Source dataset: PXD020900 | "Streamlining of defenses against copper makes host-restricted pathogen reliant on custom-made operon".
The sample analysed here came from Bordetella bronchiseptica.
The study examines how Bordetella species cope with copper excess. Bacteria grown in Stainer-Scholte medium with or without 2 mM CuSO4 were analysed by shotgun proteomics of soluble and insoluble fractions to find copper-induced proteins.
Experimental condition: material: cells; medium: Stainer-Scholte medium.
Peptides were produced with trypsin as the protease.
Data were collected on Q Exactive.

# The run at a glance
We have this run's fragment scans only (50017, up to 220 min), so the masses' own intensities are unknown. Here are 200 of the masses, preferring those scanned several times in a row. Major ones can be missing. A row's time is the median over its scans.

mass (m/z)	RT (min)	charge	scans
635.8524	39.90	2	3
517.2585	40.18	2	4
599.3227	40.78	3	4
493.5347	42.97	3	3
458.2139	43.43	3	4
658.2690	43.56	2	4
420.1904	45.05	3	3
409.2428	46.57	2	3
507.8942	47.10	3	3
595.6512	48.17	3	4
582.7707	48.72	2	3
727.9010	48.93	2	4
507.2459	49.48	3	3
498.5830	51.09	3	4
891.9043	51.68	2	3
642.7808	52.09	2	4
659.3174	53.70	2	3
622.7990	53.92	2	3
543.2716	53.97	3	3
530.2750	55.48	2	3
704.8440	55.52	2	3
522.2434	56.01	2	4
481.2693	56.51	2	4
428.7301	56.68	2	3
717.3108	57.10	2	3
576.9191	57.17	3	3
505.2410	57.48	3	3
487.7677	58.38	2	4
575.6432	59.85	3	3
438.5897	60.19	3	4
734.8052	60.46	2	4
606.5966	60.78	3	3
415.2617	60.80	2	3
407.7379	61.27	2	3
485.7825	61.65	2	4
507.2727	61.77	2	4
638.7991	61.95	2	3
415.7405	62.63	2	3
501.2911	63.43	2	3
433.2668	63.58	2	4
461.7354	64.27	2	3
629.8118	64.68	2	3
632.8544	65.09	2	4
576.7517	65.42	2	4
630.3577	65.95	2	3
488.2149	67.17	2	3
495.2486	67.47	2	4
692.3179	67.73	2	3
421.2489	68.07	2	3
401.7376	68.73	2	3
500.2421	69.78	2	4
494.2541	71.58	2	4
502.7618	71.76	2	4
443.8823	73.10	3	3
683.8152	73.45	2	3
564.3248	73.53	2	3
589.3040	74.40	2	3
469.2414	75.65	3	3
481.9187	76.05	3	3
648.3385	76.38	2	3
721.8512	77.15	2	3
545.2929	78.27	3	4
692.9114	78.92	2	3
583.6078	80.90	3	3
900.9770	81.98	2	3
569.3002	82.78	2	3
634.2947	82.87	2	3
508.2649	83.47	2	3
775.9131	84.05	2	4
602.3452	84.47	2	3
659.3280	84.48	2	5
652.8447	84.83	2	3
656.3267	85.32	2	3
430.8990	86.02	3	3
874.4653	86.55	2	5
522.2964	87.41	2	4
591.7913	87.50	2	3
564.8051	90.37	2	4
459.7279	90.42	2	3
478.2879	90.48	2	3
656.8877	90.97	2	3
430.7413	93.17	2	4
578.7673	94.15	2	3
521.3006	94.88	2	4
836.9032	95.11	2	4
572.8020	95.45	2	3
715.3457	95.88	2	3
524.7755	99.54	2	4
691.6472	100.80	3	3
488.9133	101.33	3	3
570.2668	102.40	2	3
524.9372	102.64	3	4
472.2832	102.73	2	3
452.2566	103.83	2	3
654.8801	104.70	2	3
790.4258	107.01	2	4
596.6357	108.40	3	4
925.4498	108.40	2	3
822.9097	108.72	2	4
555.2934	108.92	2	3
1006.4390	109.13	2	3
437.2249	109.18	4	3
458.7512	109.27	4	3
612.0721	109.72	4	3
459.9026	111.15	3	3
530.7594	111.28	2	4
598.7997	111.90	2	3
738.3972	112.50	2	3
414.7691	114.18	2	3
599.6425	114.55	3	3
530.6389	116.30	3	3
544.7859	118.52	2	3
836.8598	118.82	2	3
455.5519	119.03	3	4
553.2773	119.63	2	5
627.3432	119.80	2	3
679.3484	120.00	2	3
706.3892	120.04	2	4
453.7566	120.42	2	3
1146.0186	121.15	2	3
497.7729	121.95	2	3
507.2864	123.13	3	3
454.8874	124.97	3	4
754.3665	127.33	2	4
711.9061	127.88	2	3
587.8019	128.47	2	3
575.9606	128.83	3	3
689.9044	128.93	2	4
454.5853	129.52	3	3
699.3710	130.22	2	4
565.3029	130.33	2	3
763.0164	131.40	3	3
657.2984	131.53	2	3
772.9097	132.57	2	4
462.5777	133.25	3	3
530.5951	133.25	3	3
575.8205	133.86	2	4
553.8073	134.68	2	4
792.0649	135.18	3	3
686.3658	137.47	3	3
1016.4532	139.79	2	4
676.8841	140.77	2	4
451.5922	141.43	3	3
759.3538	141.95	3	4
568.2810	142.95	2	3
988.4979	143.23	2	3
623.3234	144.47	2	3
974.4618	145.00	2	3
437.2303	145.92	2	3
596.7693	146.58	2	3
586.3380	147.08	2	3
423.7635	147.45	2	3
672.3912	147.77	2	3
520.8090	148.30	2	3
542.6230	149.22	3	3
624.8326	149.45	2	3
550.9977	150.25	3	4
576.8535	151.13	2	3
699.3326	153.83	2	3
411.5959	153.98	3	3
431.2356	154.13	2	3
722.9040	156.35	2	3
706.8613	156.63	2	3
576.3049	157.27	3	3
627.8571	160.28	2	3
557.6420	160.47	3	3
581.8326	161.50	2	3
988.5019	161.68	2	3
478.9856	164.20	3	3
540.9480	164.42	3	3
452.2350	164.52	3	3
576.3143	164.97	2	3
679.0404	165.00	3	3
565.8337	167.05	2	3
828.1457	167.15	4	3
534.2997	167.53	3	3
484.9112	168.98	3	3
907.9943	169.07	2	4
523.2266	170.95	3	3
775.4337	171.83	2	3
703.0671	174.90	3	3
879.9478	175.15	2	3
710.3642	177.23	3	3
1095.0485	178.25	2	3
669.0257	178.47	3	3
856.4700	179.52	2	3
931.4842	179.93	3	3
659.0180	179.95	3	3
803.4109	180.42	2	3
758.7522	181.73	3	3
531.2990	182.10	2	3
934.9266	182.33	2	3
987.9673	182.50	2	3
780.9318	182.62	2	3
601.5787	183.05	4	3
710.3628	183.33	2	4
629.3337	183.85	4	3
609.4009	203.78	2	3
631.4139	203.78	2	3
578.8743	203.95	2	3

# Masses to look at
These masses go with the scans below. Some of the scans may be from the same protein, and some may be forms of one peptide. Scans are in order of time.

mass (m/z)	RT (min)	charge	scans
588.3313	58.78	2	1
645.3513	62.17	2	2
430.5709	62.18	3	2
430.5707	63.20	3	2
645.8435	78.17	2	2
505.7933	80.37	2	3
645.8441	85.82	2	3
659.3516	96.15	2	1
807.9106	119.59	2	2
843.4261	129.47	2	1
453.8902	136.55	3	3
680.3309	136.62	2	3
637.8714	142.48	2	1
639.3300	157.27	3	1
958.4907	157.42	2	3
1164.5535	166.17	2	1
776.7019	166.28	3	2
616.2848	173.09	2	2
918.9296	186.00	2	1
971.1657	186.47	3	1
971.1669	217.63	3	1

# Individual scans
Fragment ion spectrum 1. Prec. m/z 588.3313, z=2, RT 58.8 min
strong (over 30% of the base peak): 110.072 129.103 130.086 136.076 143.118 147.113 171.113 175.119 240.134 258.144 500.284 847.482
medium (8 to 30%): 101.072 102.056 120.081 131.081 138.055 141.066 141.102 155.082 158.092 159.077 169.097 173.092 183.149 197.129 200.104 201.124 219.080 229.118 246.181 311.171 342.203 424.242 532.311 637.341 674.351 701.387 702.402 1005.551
Sequence: GLSAPLHPGAQK 99%
Annotation: 147.113 y1, 500.284 y5, 637.341 y6, 847.482 y8, 424.242 y8++, 1005.551 y10, 171.113 b2, 258.144 b3, 129.103 y1-H2O, 130.086 y1-NH3, 240.134 b3-H2O, 311.171 b4-H2O, 143.118 a2, 131.081 SA-CO internal, 141.066 SA-H2O internal, 141.102 AP-CO internal, 155.082 PG internal, 159.077 SA internal, 169.097 AP internal, 200.104 AQ internal, 201.124 LS internal, 101.072 Q immonium, 110.072 H immonium

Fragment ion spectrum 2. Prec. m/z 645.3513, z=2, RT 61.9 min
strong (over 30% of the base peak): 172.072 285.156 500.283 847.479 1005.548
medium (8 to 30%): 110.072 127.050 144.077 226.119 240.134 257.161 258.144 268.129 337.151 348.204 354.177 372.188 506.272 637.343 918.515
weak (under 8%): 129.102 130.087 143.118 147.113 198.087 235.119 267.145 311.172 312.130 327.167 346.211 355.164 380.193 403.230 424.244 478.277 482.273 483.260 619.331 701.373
Against scan 1, this peptide measures about 114.04 Da heavier. The peaks in common include scan 1's y1, y5, y6, y8, y8++ and y10. Moved by the same mass: that scan's b2 to 285.156 (b3 here), b3 to 372.188 (b4 here).
Sequence: NGLSAPLHPGAQK 99%
Annotation: 147.113 y1, 346.211 y3, 403.230 y4, 500.283 y5, 637.343 y6, 847.479 y8, 424.244 y8++, 918.515 y9, 1005.548 y10, 172.072 b2, 285.156 b3, 372.188 b4, 129.102 y1-H2O, 130.087 y1-NH3, 258.144 y2-NH3, 483.260 y5-NH3, 267.145 b3-H2O, 268.129 b3-NH3, 354.177 b4-H2O, 355.164 b4-NH3, 144.077 a2, 257.161 a3, 226.119 PGA internal, 235.119 HP internal, 348.204 PLH internal, 110.072 H immonium

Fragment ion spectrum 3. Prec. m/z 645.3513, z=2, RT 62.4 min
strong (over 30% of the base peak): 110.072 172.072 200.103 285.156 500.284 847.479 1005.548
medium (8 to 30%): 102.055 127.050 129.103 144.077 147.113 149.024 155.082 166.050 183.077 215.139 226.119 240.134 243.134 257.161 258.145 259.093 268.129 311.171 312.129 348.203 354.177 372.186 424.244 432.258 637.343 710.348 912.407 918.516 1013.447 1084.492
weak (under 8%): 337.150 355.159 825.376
The same precursor as scan 2. Recurring here: scan 2's b4, y1, y5, y6, y8, y8++, y9 and y10.
Sequence: NGLSAPLHPGAQK 99%
Annotation: 147.113 y1, 500.284 y5, 637.343 y6, 847.479 y8, 424.244 y8++, 918.516 y9, 1005.548 y10, 172.072 b2, 285.156 b3, 372.186 b4, 129.103 y1-H2O, 258.145 y2-NH3, 268.129 b3-NH3, 354.177 b4-H2O, 355.159 b4-NH3, 144.077 a2, 257.161 a3, 155.082 PG internal, 200.103 AQ internal, 226.119 PGA internal, 348.203 PLH internal, 110.072 H immonium

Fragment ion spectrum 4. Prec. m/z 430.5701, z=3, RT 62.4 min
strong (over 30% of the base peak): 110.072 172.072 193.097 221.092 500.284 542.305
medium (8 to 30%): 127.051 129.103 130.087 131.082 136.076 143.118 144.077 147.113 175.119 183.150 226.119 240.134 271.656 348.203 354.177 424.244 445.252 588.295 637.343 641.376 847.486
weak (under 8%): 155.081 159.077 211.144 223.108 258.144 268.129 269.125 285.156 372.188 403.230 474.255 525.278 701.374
Same neutral mass as scan 2, at another charge. Recurring here: scan 2's b3, b4, y1, y4, y5, y6, y8 and y8++.
Sequence: NGLSAPLHPGAQK 99%
Annotation: 147.113 y1, 403.230 y4, 500.284 y5, 637.343 y6, 847.486 y8, 424.244 y8++, 172.072 b2, 285.156 b3, 372.188 b4, 129.103 y1-H2O, 130.087 y1-NH3, 258.144 y2-NH3, 268.129 b3-NH3, 354.177 b4-H2O, 144.077 a2, 226.119 PGA internal, 348.203 PLH internal, 110.072 H immonium

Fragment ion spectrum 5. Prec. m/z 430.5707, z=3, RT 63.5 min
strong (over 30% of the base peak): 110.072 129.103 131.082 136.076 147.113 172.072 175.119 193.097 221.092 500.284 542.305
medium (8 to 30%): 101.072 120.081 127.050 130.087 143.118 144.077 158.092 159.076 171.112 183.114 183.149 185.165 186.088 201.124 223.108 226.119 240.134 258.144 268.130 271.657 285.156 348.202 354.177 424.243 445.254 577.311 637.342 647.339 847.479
Same precursor as scan 4. Recurring here: that scan's b2, b3, y1, y5, y6, y8 and y8++.
Sequence: NGLSAPLHPGAQK 99%
Annotation: 147.113 y1, 500.284 y5, 637.342 y6, 847.479 y8, 424.243 y8++, 172.072 b2, 285.156 b3, 129.103 y1-H2O, 130.087 y1-NH3, 258.144 y2-NH3, 268.130 b3-NH3, 354.177 b4-H2O, 144.077 a2, 226.119 PGA internal, 348.202 PLH internal, 445.254 PLHP internal, 101.072 Q immonium, 110.072 H immonium

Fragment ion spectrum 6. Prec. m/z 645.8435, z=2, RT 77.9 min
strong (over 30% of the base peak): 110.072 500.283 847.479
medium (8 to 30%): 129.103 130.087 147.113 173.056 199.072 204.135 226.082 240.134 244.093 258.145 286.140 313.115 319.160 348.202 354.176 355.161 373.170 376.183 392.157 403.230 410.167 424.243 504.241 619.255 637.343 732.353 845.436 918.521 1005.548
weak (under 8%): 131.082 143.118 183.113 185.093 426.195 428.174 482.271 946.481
Against scan 5, the neutral mass is about 0.98 Da heavier. The peaks in common include that scan's y1, y5, y6, y8 and y8++. Shifted by that mass: scan 5's b2 to 173.056, b3 to 286.140.
Sequence: N[Deamidated]GLSAPLHPGAQK 98%
Annotation: 147.113 y1, 403.230 y4, 500.283 y5, 637.343 y6, 847.479 y8, 424.243 y8++, 918.521 y9, 1005.548 y10, 173.056 b2, 286.140 b3, 373.170 b4, 129.103 y1-H2O, 130.087 y1-NH3, 355.161 b4-H2O, 426.195 b5-H2O, 258.145 a3, 348.202 PLH internal, 354.176 PGAQ internal, 110.072 H immonium

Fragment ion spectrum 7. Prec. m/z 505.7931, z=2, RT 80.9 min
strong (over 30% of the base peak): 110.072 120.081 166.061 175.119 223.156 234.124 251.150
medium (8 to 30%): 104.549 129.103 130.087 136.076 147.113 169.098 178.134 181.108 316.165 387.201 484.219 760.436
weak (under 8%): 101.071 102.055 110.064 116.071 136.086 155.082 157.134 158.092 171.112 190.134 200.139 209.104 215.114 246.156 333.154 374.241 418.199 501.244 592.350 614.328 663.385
Sequence: LHPAFANLK 99%
Annotation: 147.113 y1, 374.241 y3, 592.350 y5, 663.385 y6, 760.436 y7, 251.150 b2, 129.103 y1-H2O, 130.087 y1-NH3, 223.156 a2, 169.098 PA internal, 316.165 PAF internal, 333.154 FAN internal, 387.201 PAFA internal, 501.244 PAFAN internal, 614.328 PAFANL internal, 110.072 H immonium, 120.081 F immonium

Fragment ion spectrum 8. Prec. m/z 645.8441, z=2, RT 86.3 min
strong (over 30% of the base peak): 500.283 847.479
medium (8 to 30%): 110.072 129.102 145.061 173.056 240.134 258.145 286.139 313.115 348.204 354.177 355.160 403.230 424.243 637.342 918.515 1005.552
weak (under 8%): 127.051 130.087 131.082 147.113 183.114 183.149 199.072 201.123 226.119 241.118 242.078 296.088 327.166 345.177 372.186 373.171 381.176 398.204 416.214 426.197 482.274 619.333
The same precursor as scan 6, but 8 min later. Shared peaks include scan 6's y1, y4, y5, y6, y8, y8++, y9 and y10.
Sequence: N[Deamidated]GLSAPLHPGAQK 98%
Annotation: 147.113 y1, 403.230 y4, 500.283 y5, 637.342 y6, 847.479 y8, 424.243 y8++, 918.515 y9, 1005.552 y10, 173.056 b2, 286.139 b3, 373.171 b4, 129.102 y1-H2O, 130.087 y1-NH3, 355.160 b4-H2O, 426.197 b5-H2O, 145.061 a2, 258.145 a3, 345.177 a4, 183.114 LS-H2O internal, 201.123 LS internal, 226.119 PGA internal, 348.204 PLH internal, 354.177 PGAQ internal, 110.072 H immonium

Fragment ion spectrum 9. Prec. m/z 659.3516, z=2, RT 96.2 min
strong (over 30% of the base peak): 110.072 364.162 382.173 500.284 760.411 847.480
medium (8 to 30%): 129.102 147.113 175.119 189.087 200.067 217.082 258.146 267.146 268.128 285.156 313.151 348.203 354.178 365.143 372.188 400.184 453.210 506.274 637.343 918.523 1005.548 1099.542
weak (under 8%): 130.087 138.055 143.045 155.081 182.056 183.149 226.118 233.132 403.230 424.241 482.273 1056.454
Compared with scan 5, this peptide measures about 28.00 Da heavier. Recurring here: scan 5's y1, y5, y6, y8 and y8++. Moved by the same mass: that scan's b2 to 200.067, b3 to 313.151.
Sequence: [Formyl]-NGLSAPLHPGAQK 90%
Annotation: 147.113 y1, 403.230 y4, 500.284 y5, 637.343 y6, 847.480 y8, 424.241 y8++, 918.523 y9, 1005.548 y10, 143.045 b1, 200.067 b2, 313.151 b3, 400.184 b4, 129.102 y1-H2O, 130.087 y1-NH3, 258.146 y2-NH3, 182.056 b2-H2O, 382.173 b4-H2O, 453.210 b5-H2O, 285.156 a3, 372.188 a4, 155.081 PG internal, 226.118 PGA internal, 348.203 PLH internal, 354.178 PGAQ internal, 110.072 H immonium

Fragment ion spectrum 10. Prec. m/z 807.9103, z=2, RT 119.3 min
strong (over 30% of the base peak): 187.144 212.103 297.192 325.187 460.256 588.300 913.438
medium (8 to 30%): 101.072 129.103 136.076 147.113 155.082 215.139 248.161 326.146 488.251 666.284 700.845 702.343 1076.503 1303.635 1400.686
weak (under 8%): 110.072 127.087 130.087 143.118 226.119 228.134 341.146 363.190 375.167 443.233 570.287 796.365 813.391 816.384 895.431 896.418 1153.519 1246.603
Sequence: TIPGGLYPNNPQDTK 99%
Annotation: 147.113 y1, 248.161 y2, 363.190 y3, 588.300 y5, 702.343 y6, 816.384 y7, 913.438 y8, 1076.503 y9, 1246.603 y11, 1303.635 y12, 1400.686 y13, 700.845 y13++, 215.139 b2, 129.103 y1-H2O, 130.087 y1-NH3, 570.287 y5-H2O, 895.431 y8-H2O, 896.418 y8-NH3, 187.144 a2, 127.087 PG-CO internal, 155.082 PG internal, 212.103 PN internal, 226.119 PQ internal, 228.134 GGL internal, 325.187 IPGG internal, 326.146 PNN internal, 341.146 PQD internal, 375.167 YPN internal, 488.251 LYPN internal, 666.284 PNNPQD internal, 101.072 Q immonium, 136.076 Y immonium

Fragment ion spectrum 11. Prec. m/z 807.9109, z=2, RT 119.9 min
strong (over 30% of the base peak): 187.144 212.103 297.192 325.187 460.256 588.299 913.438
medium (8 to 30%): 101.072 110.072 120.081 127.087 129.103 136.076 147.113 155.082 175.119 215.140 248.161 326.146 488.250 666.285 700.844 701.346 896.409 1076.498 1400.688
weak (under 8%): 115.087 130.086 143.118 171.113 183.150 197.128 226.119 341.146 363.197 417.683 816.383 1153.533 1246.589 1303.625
Same precursor as scan 10. Shared peaks include scan 10's y2, y5, y7, y8, y9, y12, y13 and y13++.
Sequence: TIPGGLYPNNPQDTK 99%
Annotation: 147.113 y1, 248.161 y2, 588.299 y5, 816.383 y7, 913.438 y8, 1076.498 y9, 1303.625 y12, 1400.688 y13, 700.844 y13++, 215.140 b2, 129.103 y1-H2O, 130.086 y1-NH3, 896.409 y8-NH3, 197.128 b2-H2O, 187.144 a2, 127.087 PG-CO internal, 143.118 GL-CO internal, 155.082 PG internal, 171.113 GL internal, 212.103 PN internal, 226.119 PQ internal, 325.187 IPGG internal, 326.146 PNN internal, 341.146 PQD internal, 488.250 LYPN internal, 666.285 PNNPQD internal, 101.072 Q immonium, 136.076 Y immonium, 701.346 y13++ iso1

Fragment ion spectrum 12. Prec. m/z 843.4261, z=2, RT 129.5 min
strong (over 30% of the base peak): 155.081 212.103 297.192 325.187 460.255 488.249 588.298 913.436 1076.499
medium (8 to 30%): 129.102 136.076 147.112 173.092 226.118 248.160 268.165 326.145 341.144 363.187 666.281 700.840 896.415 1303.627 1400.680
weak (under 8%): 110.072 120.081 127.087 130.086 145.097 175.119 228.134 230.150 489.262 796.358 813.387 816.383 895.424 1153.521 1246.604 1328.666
Relative to scan 11, the neutral mass is about 71.03 Da heavier. The peaks in common include scan 11's y2, y5, y7, y8, y9, y12, y13 and y13++.
Sequence: ATIPGGLYPNNPQDTK 99%
Annotation: 147.112 y1, 248.160 y2, 363.187 y3, 588.298 y5, 816.383 y7, 913.436 y8, 1076.499 y9, 1246.604 y11, 1303.627 y12, 1400.680 y13, 700.840 y13++, 173.092 b2, 129.102 y1-H2O, 130.086 y1-NH3, 230.150 y2-H2O, 895.424 y8-H2O, 896.415 y8-NH3, 155.081 b2-H2O, 268.165 b3-H2O, 145.097 a2, 212.103 PN internal, 226.118 PQ internal, 228.134 GGL internal, 325.187 IPGG internal, 326.145 PNN internal, 341.144 PQD internal, 488.249 LYPN internal, 666.281 PNNPQD internal, 136.076 Y immonium

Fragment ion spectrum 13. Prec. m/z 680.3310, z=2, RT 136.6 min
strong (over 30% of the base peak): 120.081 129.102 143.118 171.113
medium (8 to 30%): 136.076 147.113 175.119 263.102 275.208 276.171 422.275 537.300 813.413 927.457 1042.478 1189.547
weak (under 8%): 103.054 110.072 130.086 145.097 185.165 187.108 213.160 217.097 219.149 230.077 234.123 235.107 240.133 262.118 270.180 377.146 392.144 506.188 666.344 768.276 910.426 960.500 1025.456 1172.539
Sequence: AVFDNFEDFKK 99%
Annotation: 147.113 y1, 275.208 y2, 422.275 y3, 537.300 y4, 666.344 y5, 813.413 y6, 927.457 y7, 1042.478 y8, 1189.547 y9, 171.113 b2, 129.102 y1-H2O, 130.086 y1-NH3, 910.426 y7-NH3, 1025.456 y8-NH3, 143.118 a2, 230.077 DN internal, 234.123 NF-CO internal, 235.107 FD-CO internal, 262.118 NF internal, 263.102 FD internal, 276.171 FK internal, 377.146 FDN internal, 392.144 FED internal, 506.188 DNFE internal, 120.081 F immonium

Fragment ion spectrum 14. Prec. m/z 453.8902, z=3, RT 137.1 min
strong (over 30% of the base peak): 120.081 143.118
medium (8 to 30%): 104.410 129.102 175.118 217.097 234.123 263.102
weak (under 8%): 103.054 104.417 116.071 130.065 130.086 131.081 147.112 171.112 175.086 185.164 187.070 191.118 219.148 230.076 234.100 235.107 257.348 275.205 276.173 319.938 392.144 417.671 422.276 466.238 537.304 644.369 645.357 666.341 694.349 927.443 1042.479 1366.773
The same neutral mass as scan 13, in a different charge state and at about the same time. Recurring here: scan 13's b2, y1, y2, y3, y4, y5, y7 and y8.
Sequence: AVFDNFEDFKK 99%
Annotation: 147.112 y1, 275.205 y2, 422.276 y3, 537.304 y4, 666.341 y5, 927.443 y7, 1042.479 y8, 171.112 b2, 129.102 y1-H2O, 130.086 y1-NH3, 143.118 a2, 230.076 DN internal, 235.107 FD-CO internal, 263.102 FD internal, 392.144 FED internal, 120.081 F immonium

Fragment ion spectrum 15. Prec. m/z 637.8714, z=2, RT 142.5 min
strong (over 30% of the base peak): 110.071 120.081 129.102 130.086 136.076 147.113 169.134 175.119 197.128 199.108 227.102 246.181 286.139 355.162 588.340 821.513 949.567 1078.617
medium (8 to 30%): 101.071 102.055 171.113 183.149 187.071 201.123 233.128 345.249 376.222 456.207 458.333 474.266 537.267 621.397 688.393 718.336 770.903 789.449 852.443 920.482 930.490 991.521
Sequence: VPEQTVYLVVK 99%
Annotation: 147.113 y1, 246.181 y2, 345.249 y3, 458.333 y4, 621.397 y5, 821.513 y7, 949.567 y8, 1078.617 y9, 588.340 y10++, 197.128 b2, 930.490 b8, 129.102 y1-H2O, 130.086 y1-NH3, 537.267 b5-H2O, 169.134 a2, 199.108 PE-CO internal, 201.123 TV internal, 227.102 PE internal, 355.162 PEQ internal, 376.222 VYL internal, 456.207 PEQT internal, 718.336 PEQTVY internal, 101.071 Q immonium, 102.055 E immonium, 136.076 Y immonium

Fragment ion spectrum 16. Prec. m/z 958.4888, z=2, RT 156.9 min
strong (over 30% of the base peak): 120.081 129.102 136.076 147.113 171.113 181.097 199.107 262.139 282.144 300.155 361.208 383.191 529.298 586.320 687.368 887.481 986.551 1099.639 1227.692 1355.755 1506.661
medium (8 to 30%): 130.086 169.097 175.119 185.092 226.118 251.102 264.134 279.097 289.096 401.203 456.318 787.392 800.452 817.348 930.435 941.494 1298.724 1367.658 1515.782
Sequence: PTTTC[Carbamidomethyl]GAQLVSLTGPAVDK 99%
Annotation: 147.113 y1, 262.139 y2, 361.208 y3, 529.298 y5, 586.320 y6, 687.368 y7, 800.452 y8, 887.481 y9, 986.551 y10, 1099.639 y11, 1227.692 y12, 1298.724 y13, 1355.755 y14, 1515.782 y15, 199.107 b2, 300.155 b3, 401.203 b4, 817.348 b8, 930.435 b9, 129.102 y1-H2O, 130.086 y1-NH3, 181.097 b2-H2O, 282.144 b3-H2O, 383.191 b4-H2O, 171.113 a2, 169.097 PA internal, 226.118 GPA internal, 289.096 C[Carbamidomethyl]GA internal

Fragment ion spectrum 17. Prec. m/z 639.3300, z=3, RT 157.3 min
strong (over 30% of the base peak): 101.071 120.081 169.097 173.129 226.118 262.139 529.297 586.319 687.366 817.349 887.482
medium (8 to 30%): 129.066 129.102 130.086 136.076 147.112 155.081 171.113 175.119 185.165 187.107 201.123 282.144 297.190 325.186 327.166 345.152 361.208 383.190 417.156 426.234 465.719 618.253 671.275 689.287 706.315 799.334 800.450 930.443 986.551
The same neutral mass as scan 16, at another charge and at about the same time. Recurring here: that scan's y2, y3, y5, y6, y7, y8, y9 and y10.
Sequence: PTTTC[Carbamidomethyl]GAQLVSLTGPAVDK 99%
Annotation: 147.112 y1, 262.139 y2, 361.208 y3, 529.297 y5, 586.319 y6, 687.366 y7, 800.450 y8, 887.482 y9, 986.551 y10, 618.253 b6, 689.287 b7, 817.349 b8, 129.102 y1-H2O, 130.086 y1-NH3, 282.144 b3-H2O, 383.190 b4-H2O, 671.275 b7-H2O, 799.334 b8-H2O, 171.113 a2, 129.066 GA internal, 155.081 GP internal, 169.097 PA internal, 173.129 SL-CO internal, 187.107 VS internal, 201.123 SL internal, 226.118 GPA internal, 325.186 GPAV internal, 327.166 TGPA internal, 417.156 C[Carbamidomethyl]GAQ internal, 101.071 Q immonium

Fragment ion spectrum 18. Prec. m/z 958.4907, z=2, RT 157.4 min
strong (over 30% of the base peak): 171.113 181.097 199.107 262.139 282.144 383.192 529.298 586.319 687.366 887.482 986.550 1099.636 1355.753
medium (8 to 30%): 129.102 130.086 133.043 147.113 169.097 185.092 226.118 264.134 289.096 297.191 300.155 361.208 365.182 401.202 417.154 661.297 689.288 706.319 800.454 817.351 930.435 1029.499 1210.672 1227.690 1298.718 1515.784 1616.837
The same neutral mass as scan 17, at another charge and at about the same time. Recurring here: that scan's y2, y3, y5, y6, y7, y8, y9 and y10.
Sequence: PTTTC[Carbamidomethyl]GAQLVSLTGPAVDK 99%
Annotation: 147.113 y1, 262.139 y2, 361.208 y3, 529.298 y5, 586.319 y6, 687.366 y7, 800.454 y8, 887.482 y9, 986.550 y10, 1099.636 y11, 1227.690 y12, 1298.718 y13, 1355.753 y14, 1515.784 y15, 1616.837 y16, 199.107 b2, 300.155 b3, 401.202 b4, 689.288 b7, 817.351 b8, 930.435 b9, 1029.499 b10, 129.102 y1-H2O, 130.086 y1-NH3, 1210.672 y12-NH3, 181.097 b2-H2O, 282.144 b3-H2O, 383.192 b4-H2O, 171.113 a2, 661.297 a7, 169.097 PA internal, 226.118 GPA internal, 289.096 C[Carbamidomethyl]GA internal, 417.154 C[Carbamidomethyl]GAQ internal, 133.043 C(cam) immonium

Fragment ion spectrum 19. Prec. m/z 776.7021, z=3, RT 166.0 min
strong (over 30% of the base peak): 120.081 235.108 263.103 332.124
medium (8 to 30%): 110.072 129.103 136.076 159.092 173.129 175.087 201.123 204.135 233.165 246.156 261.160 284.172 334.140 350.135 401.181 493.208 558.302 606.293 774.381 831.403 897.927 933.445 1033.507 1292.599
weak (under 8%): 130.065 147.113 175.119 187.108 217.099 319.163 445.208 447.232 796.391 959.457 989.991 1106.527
Sequence: DFSLASELRPDEHGPALC[Propionamide]DGK 90%
Annotation: 147.113 y1, 204.135 y2, 319.163 y3, 493.208 y4, 606.293 y5, 774.381 y7, 831.403 y8, 897.927 y16++, 933.445 y17++, 989.991 y18++, 1033.507 y19++, 263.103 b2, 350.135 b3, 129.103 y1-H2O, 187.108 y2-NH3, 332.124 b3-H2O, 445.208 b4-H2O, 235.108 a2, 173.129 SL-CO internal, 201.123 SL internal, 110.072 H immonium, 120.081 F immonium

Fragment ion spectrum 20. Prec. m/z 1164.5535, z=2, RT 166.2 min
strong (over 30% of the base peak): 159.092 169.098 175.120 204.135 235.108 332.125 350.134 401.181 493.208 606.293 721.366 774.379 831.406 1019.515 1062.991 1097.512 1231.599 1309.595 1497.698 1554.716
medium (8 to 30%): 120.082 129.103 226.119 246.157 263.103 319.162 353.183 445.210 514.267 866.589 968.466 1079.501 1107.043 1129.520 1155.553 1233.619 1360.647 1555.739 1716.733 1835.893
The same neutral mass as scan 19, in a different charge state and at about the same time. Recurring here: scan 19's b2, b3, y2, y3, y4, y5, y7 and y8.
Sequence: DFSLASELRPDEHGPALC[Propionamide]DGK 90%
Annotation: 204.135 y2, 319.162 y3, 493.208 y4, 606.293 y5, 774.379 y7, 831.406 y8, 968.466 y9, 1097.512 y10, 1309.595 y12, 1107.043 y20++, 263.103 b2, 350.134 b3, 1019.515 b9, 1231.599 b11, 1360.647 b12, 1497.698 b13, 1554.716 b14, 1835.893 b17, 1062.991 b19++, 129.103 y1-H2O, 1079.501 y10-H2O, 332.125 b3-H2O, 445.210 b4-H2O, 235.108 a2, 1155.553 p-H2O++, 169.098 PA internal, 226.119 GPA internal, 120.082 F immonium

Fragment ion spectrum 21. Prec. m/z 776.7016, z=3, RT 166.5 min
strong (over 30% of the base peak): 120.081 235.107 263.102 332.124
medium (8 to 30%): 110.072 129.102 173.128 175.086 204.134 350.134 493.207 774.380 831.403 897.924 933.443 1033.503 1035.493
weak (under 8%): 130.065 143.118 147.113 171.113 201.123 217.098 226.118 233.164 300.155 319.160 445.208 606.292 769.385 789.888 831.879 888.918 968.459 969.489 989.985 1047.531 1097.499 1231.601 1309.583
The same precursor as scan 19. The peaks in common include scan 19's y4, y5, y7, y8, y16++, y17++, y18++ and y19++.
Sequence: DFSLASELRPDEHGPALC[Propionamide]DGK 90%
Annotation: 147.113 y1, 204.134 y2, 319.160 y3, 493.207 y4, 606.292 y5, 774.380 y7, 831.403 y8, 968.459 y9, 1097.499 y10, 1309.583 y12, 789.888 y14++, 897.924 y16++, 933.443 y17++, 989.985 y18++, 1033.503 y19++, 263.102 b2, 350.134 b3, 1231.601 b11, 129.102 y1-H2O, 888.918 y16-H2O++, 332.124 b3-H2O, 445.208 b4-H2O, 235.107 a2, 173.128 SL-CO internal, 201.123 SL internal, 226.118 GPA internal, 110.072 H immonium, 120.081 F immonium

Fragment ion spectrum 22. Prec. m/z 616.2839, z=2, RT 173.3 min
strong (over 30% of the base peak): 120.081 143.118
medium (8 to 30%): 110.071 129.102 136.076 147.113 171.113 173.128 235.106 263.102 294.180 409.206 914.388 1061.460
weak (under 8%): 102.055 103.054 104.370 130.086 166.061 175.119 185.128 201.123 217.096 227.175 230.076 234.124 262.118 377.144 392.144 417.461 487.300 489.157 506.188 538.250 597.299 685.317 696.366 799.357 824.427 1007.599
Relative to scan 13, this peptide measures about 128.09 Da lighter. The peaks in common include that scan's b2 and y1. Moved by the same mass: scan 13's y3 to 294.180 (y2 here), y4 to 409.206 (y3 here), y5 to 538.250 (y4 here), y6 to 685.317 (y5 here), y7 to 799.357 (y6 here).
Sequence: AVFDNFEDFK 99%
Annotation: 147.113 y1, 294.180 y2, 409.206 y3, 538.250 y4, 685.317 y5, 799.357 y6, 914.388 y7, 1061.460 y8, 171.113 b2, 129.102 y1-H2O, 130.086 y1-NH3, 143.118 a2, 230.076 DN internal, 234.124 NF-CO internal, 235.106 FD-CO internal, 262.118 NF internal, 263.102 FD internal, 377.144 FDN internal, 392.144 FED internal, 506.188 DNFE internal, 102.055 E immonium, 120.081 F immonium

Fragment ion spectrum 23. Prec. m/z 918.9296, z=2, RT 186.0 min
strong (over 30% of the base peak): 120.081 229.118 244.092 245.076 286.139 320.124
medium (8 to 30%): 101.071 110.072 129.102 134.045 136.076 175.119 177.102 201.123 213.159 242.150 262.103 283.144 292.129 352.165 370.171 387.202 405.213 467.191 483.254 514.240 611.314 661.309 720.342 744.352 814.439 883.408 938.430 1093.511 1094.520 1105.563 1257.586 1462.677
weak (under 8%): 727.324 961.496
Sequence: IDGFFYGVGHPSANIQD 99%
Annotation: 134.045 y1, 262.103 y2, 744.352 y7, 938.430 y9, 1094.520 y11, 1257.586 y12, 229.118 b2, 286.139 b3, 1093.511 b10, 1462.677 b14, 244.092 y2-H2O, 245.076 y2-NH3, 727.324 y7-NH3, 201.123 a2, 242.150 IQ internal, 320.124 DGF internal, 352.165 GFF internal, 370.171 PSAN internal, 467.191 DGFF internal, 483.254 PSANI internal, 611.314 PSANIQ internal, 101.071 Q immonium, 110.072 H immonium, 120.081 F immonium, 136.076 Y immonium

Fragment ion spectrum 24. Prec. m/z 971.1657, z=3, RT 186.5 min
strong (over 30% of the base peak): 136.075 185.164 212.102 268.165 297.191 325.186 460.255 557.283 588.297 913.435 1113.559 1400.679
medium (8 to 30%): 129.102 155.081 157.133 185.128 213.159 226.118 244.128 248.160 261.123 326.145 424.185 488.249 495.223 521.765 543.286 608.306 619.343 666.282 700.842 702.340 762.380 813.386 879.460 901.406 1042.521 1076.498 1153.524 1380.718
Against scan 12, this peptide measures about 1225.64 Da heavier. Shared peaks include that scan's y2, y5, y8, y9, y13 and y13++.
Sequence: LVDKYPYYALATIPGGLYPNNPQDTK 90%
Annotation: 248.160 y2, 588.297 y5, 702.340 y6, 913.435 y8, 1076.498 y9, 1400.679 y13, 700.842 y13++, 213.159 b2, 619.343 b5, 879.460 b7, 1042.521 b8, 521.765 b8++, 1113.559 b9, 557.283 b9++, 129.102 y1-H2O, 1380.718 b12-H2O, 185.164 a2, 155.081 PG internal, 157.133 AL-CO internal, 185.128 AL internal, 212.102 PN internal, 226.118 PQ internal, 244.128 DK internal, 261.123 YP internal, 268.165 IPG internal, 325.186 IPGG internal, 326.145 PNN internal, 424.185 YPY internal, 488.249 LYPN internal, 495.223 PYYA internal, 608.306 PYYAL internal, 666.282 PNNPQD internal, 136.075 Y immonium

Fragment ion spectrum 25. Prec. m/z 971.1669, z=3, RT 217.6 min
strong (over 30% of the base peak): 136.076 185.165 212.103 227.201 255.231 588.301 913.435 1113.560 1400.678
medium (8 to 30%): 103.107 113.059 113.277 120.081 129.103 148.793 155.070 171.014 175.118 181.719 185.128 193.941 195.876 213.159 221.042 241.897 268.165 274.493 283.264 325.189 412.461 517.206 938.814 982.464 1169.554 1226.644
Same precursor as scan 24, but 31 min later. Recurring here: scan 24's b2, b9, y5, y8 and y13.
Sequence: LVDKYPYYALATIPGGLYPNNPQDTK 60%
Annotation: 588.301 y5, 913.435 y8, 1400.678 y13, 213.159 b2, 1113.560 b9, 1226.644 b10, 129.103 y1-H2O, 185.165 a2, 185.128 AL internal, 212.103 PN internal, 268.165 IPG internal, 325.189 IPGG internal, 136.076 Y immonium

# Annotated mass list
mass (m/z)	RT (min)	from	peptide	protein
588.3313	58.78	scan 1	GLSAPLHPGAQK	Cell surface protein (A0A0H3LX87)
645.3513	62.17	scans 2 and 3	NGLSAPLHPGAQK	Cell surface protein (A0A0H3LX87)
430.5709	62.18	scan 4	NGLSAPLHPGAQK	Cell surface protein (A0A0H3LX87)
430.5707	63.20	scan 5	NGLSAPLHPGAQK	Cell surface protein (A0A0H3LX87)
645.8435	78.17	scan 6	N[Deamidated]GLSAPLHPGAQK	Cell surface protein (A0A0H3LX87)
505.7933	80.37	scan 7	LHPAFANLK	Cell surface protein (A0A0H3LX87)
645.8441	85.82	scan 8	N[Deamidated]GLSAPLHPGAQK	Cell surface protein (A0A0H3LX87)
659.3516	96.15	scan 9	[Formyl]-NGLSAPLHPGAQK	Cell surface protein (A0A0H3LX87)
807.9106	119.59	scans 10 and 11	TIPGGLYPNNPQDTK	Cell surface protein (A0A0H3LX87)
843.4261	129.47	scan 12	ATIPGGLYPNNPQDTK	Cell surface protein (A0A0H3LX87)
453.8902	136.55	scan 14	AVFDNFEDFKK	Cell surface protein (A0A0H3LX87)
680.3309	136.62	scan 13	AVFDNFEDFKK	Cell surface protein (A0A0H3LX87)
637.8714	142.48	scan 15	VPEQTVYLVVK	Cell surface protein (A0A0H3LX87)
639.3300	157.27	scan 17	PTTTC[Carbamidomethyl]GAQLVSLTGPAVDK	Cell surface protein (A0A0H3LX87)
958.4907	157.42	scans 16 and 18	PTTTC[Carbamidomethyl]GAQLVSLTGPAVDK	Cell surface protein (A0A0H3LX87)
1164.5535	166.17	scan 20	DFSLASELRPDEHGPALC[Propionamide]DGK	Cell surface protein (A0A0H3LX87)
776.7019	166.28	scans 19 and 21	DFSLASELRPDEHGPALC[Propionamide]DGK	Cell surface protein (A0A0H3LX87)
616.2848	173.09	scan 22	AVFDNFEDFK	Cell surface protein (A0A0H3LX87)
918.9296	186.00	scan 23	IDGFFYGVGHPSANIQD	Cell surface protein (A0A0H3LX87)
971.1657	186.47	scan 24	LVDKYPYYALATIPGGLYPNNPQDTK	Cell surface protein (A0A0H3LX87)
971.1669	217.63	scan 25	LVDKYPYYALATIPGGLYPNNPQDTK (uncertain)	Cell surface protein (A0A0H3LX87), if the peptide is right

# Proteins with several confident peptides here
- Scans 1, 2, 3, 4, 5, 6, 7, 8, 9, 10, 11, 12, 13, 14, 15, 16, 17, 18, 19, 20, 21, 22, 23 and 24: 12 peptides of Cell surface protein (BB3224, A0A0H3LX87). These scans cover residues 181-263, 277-307 and 314-326 of its 334 residues. Scan 25 may belong here too.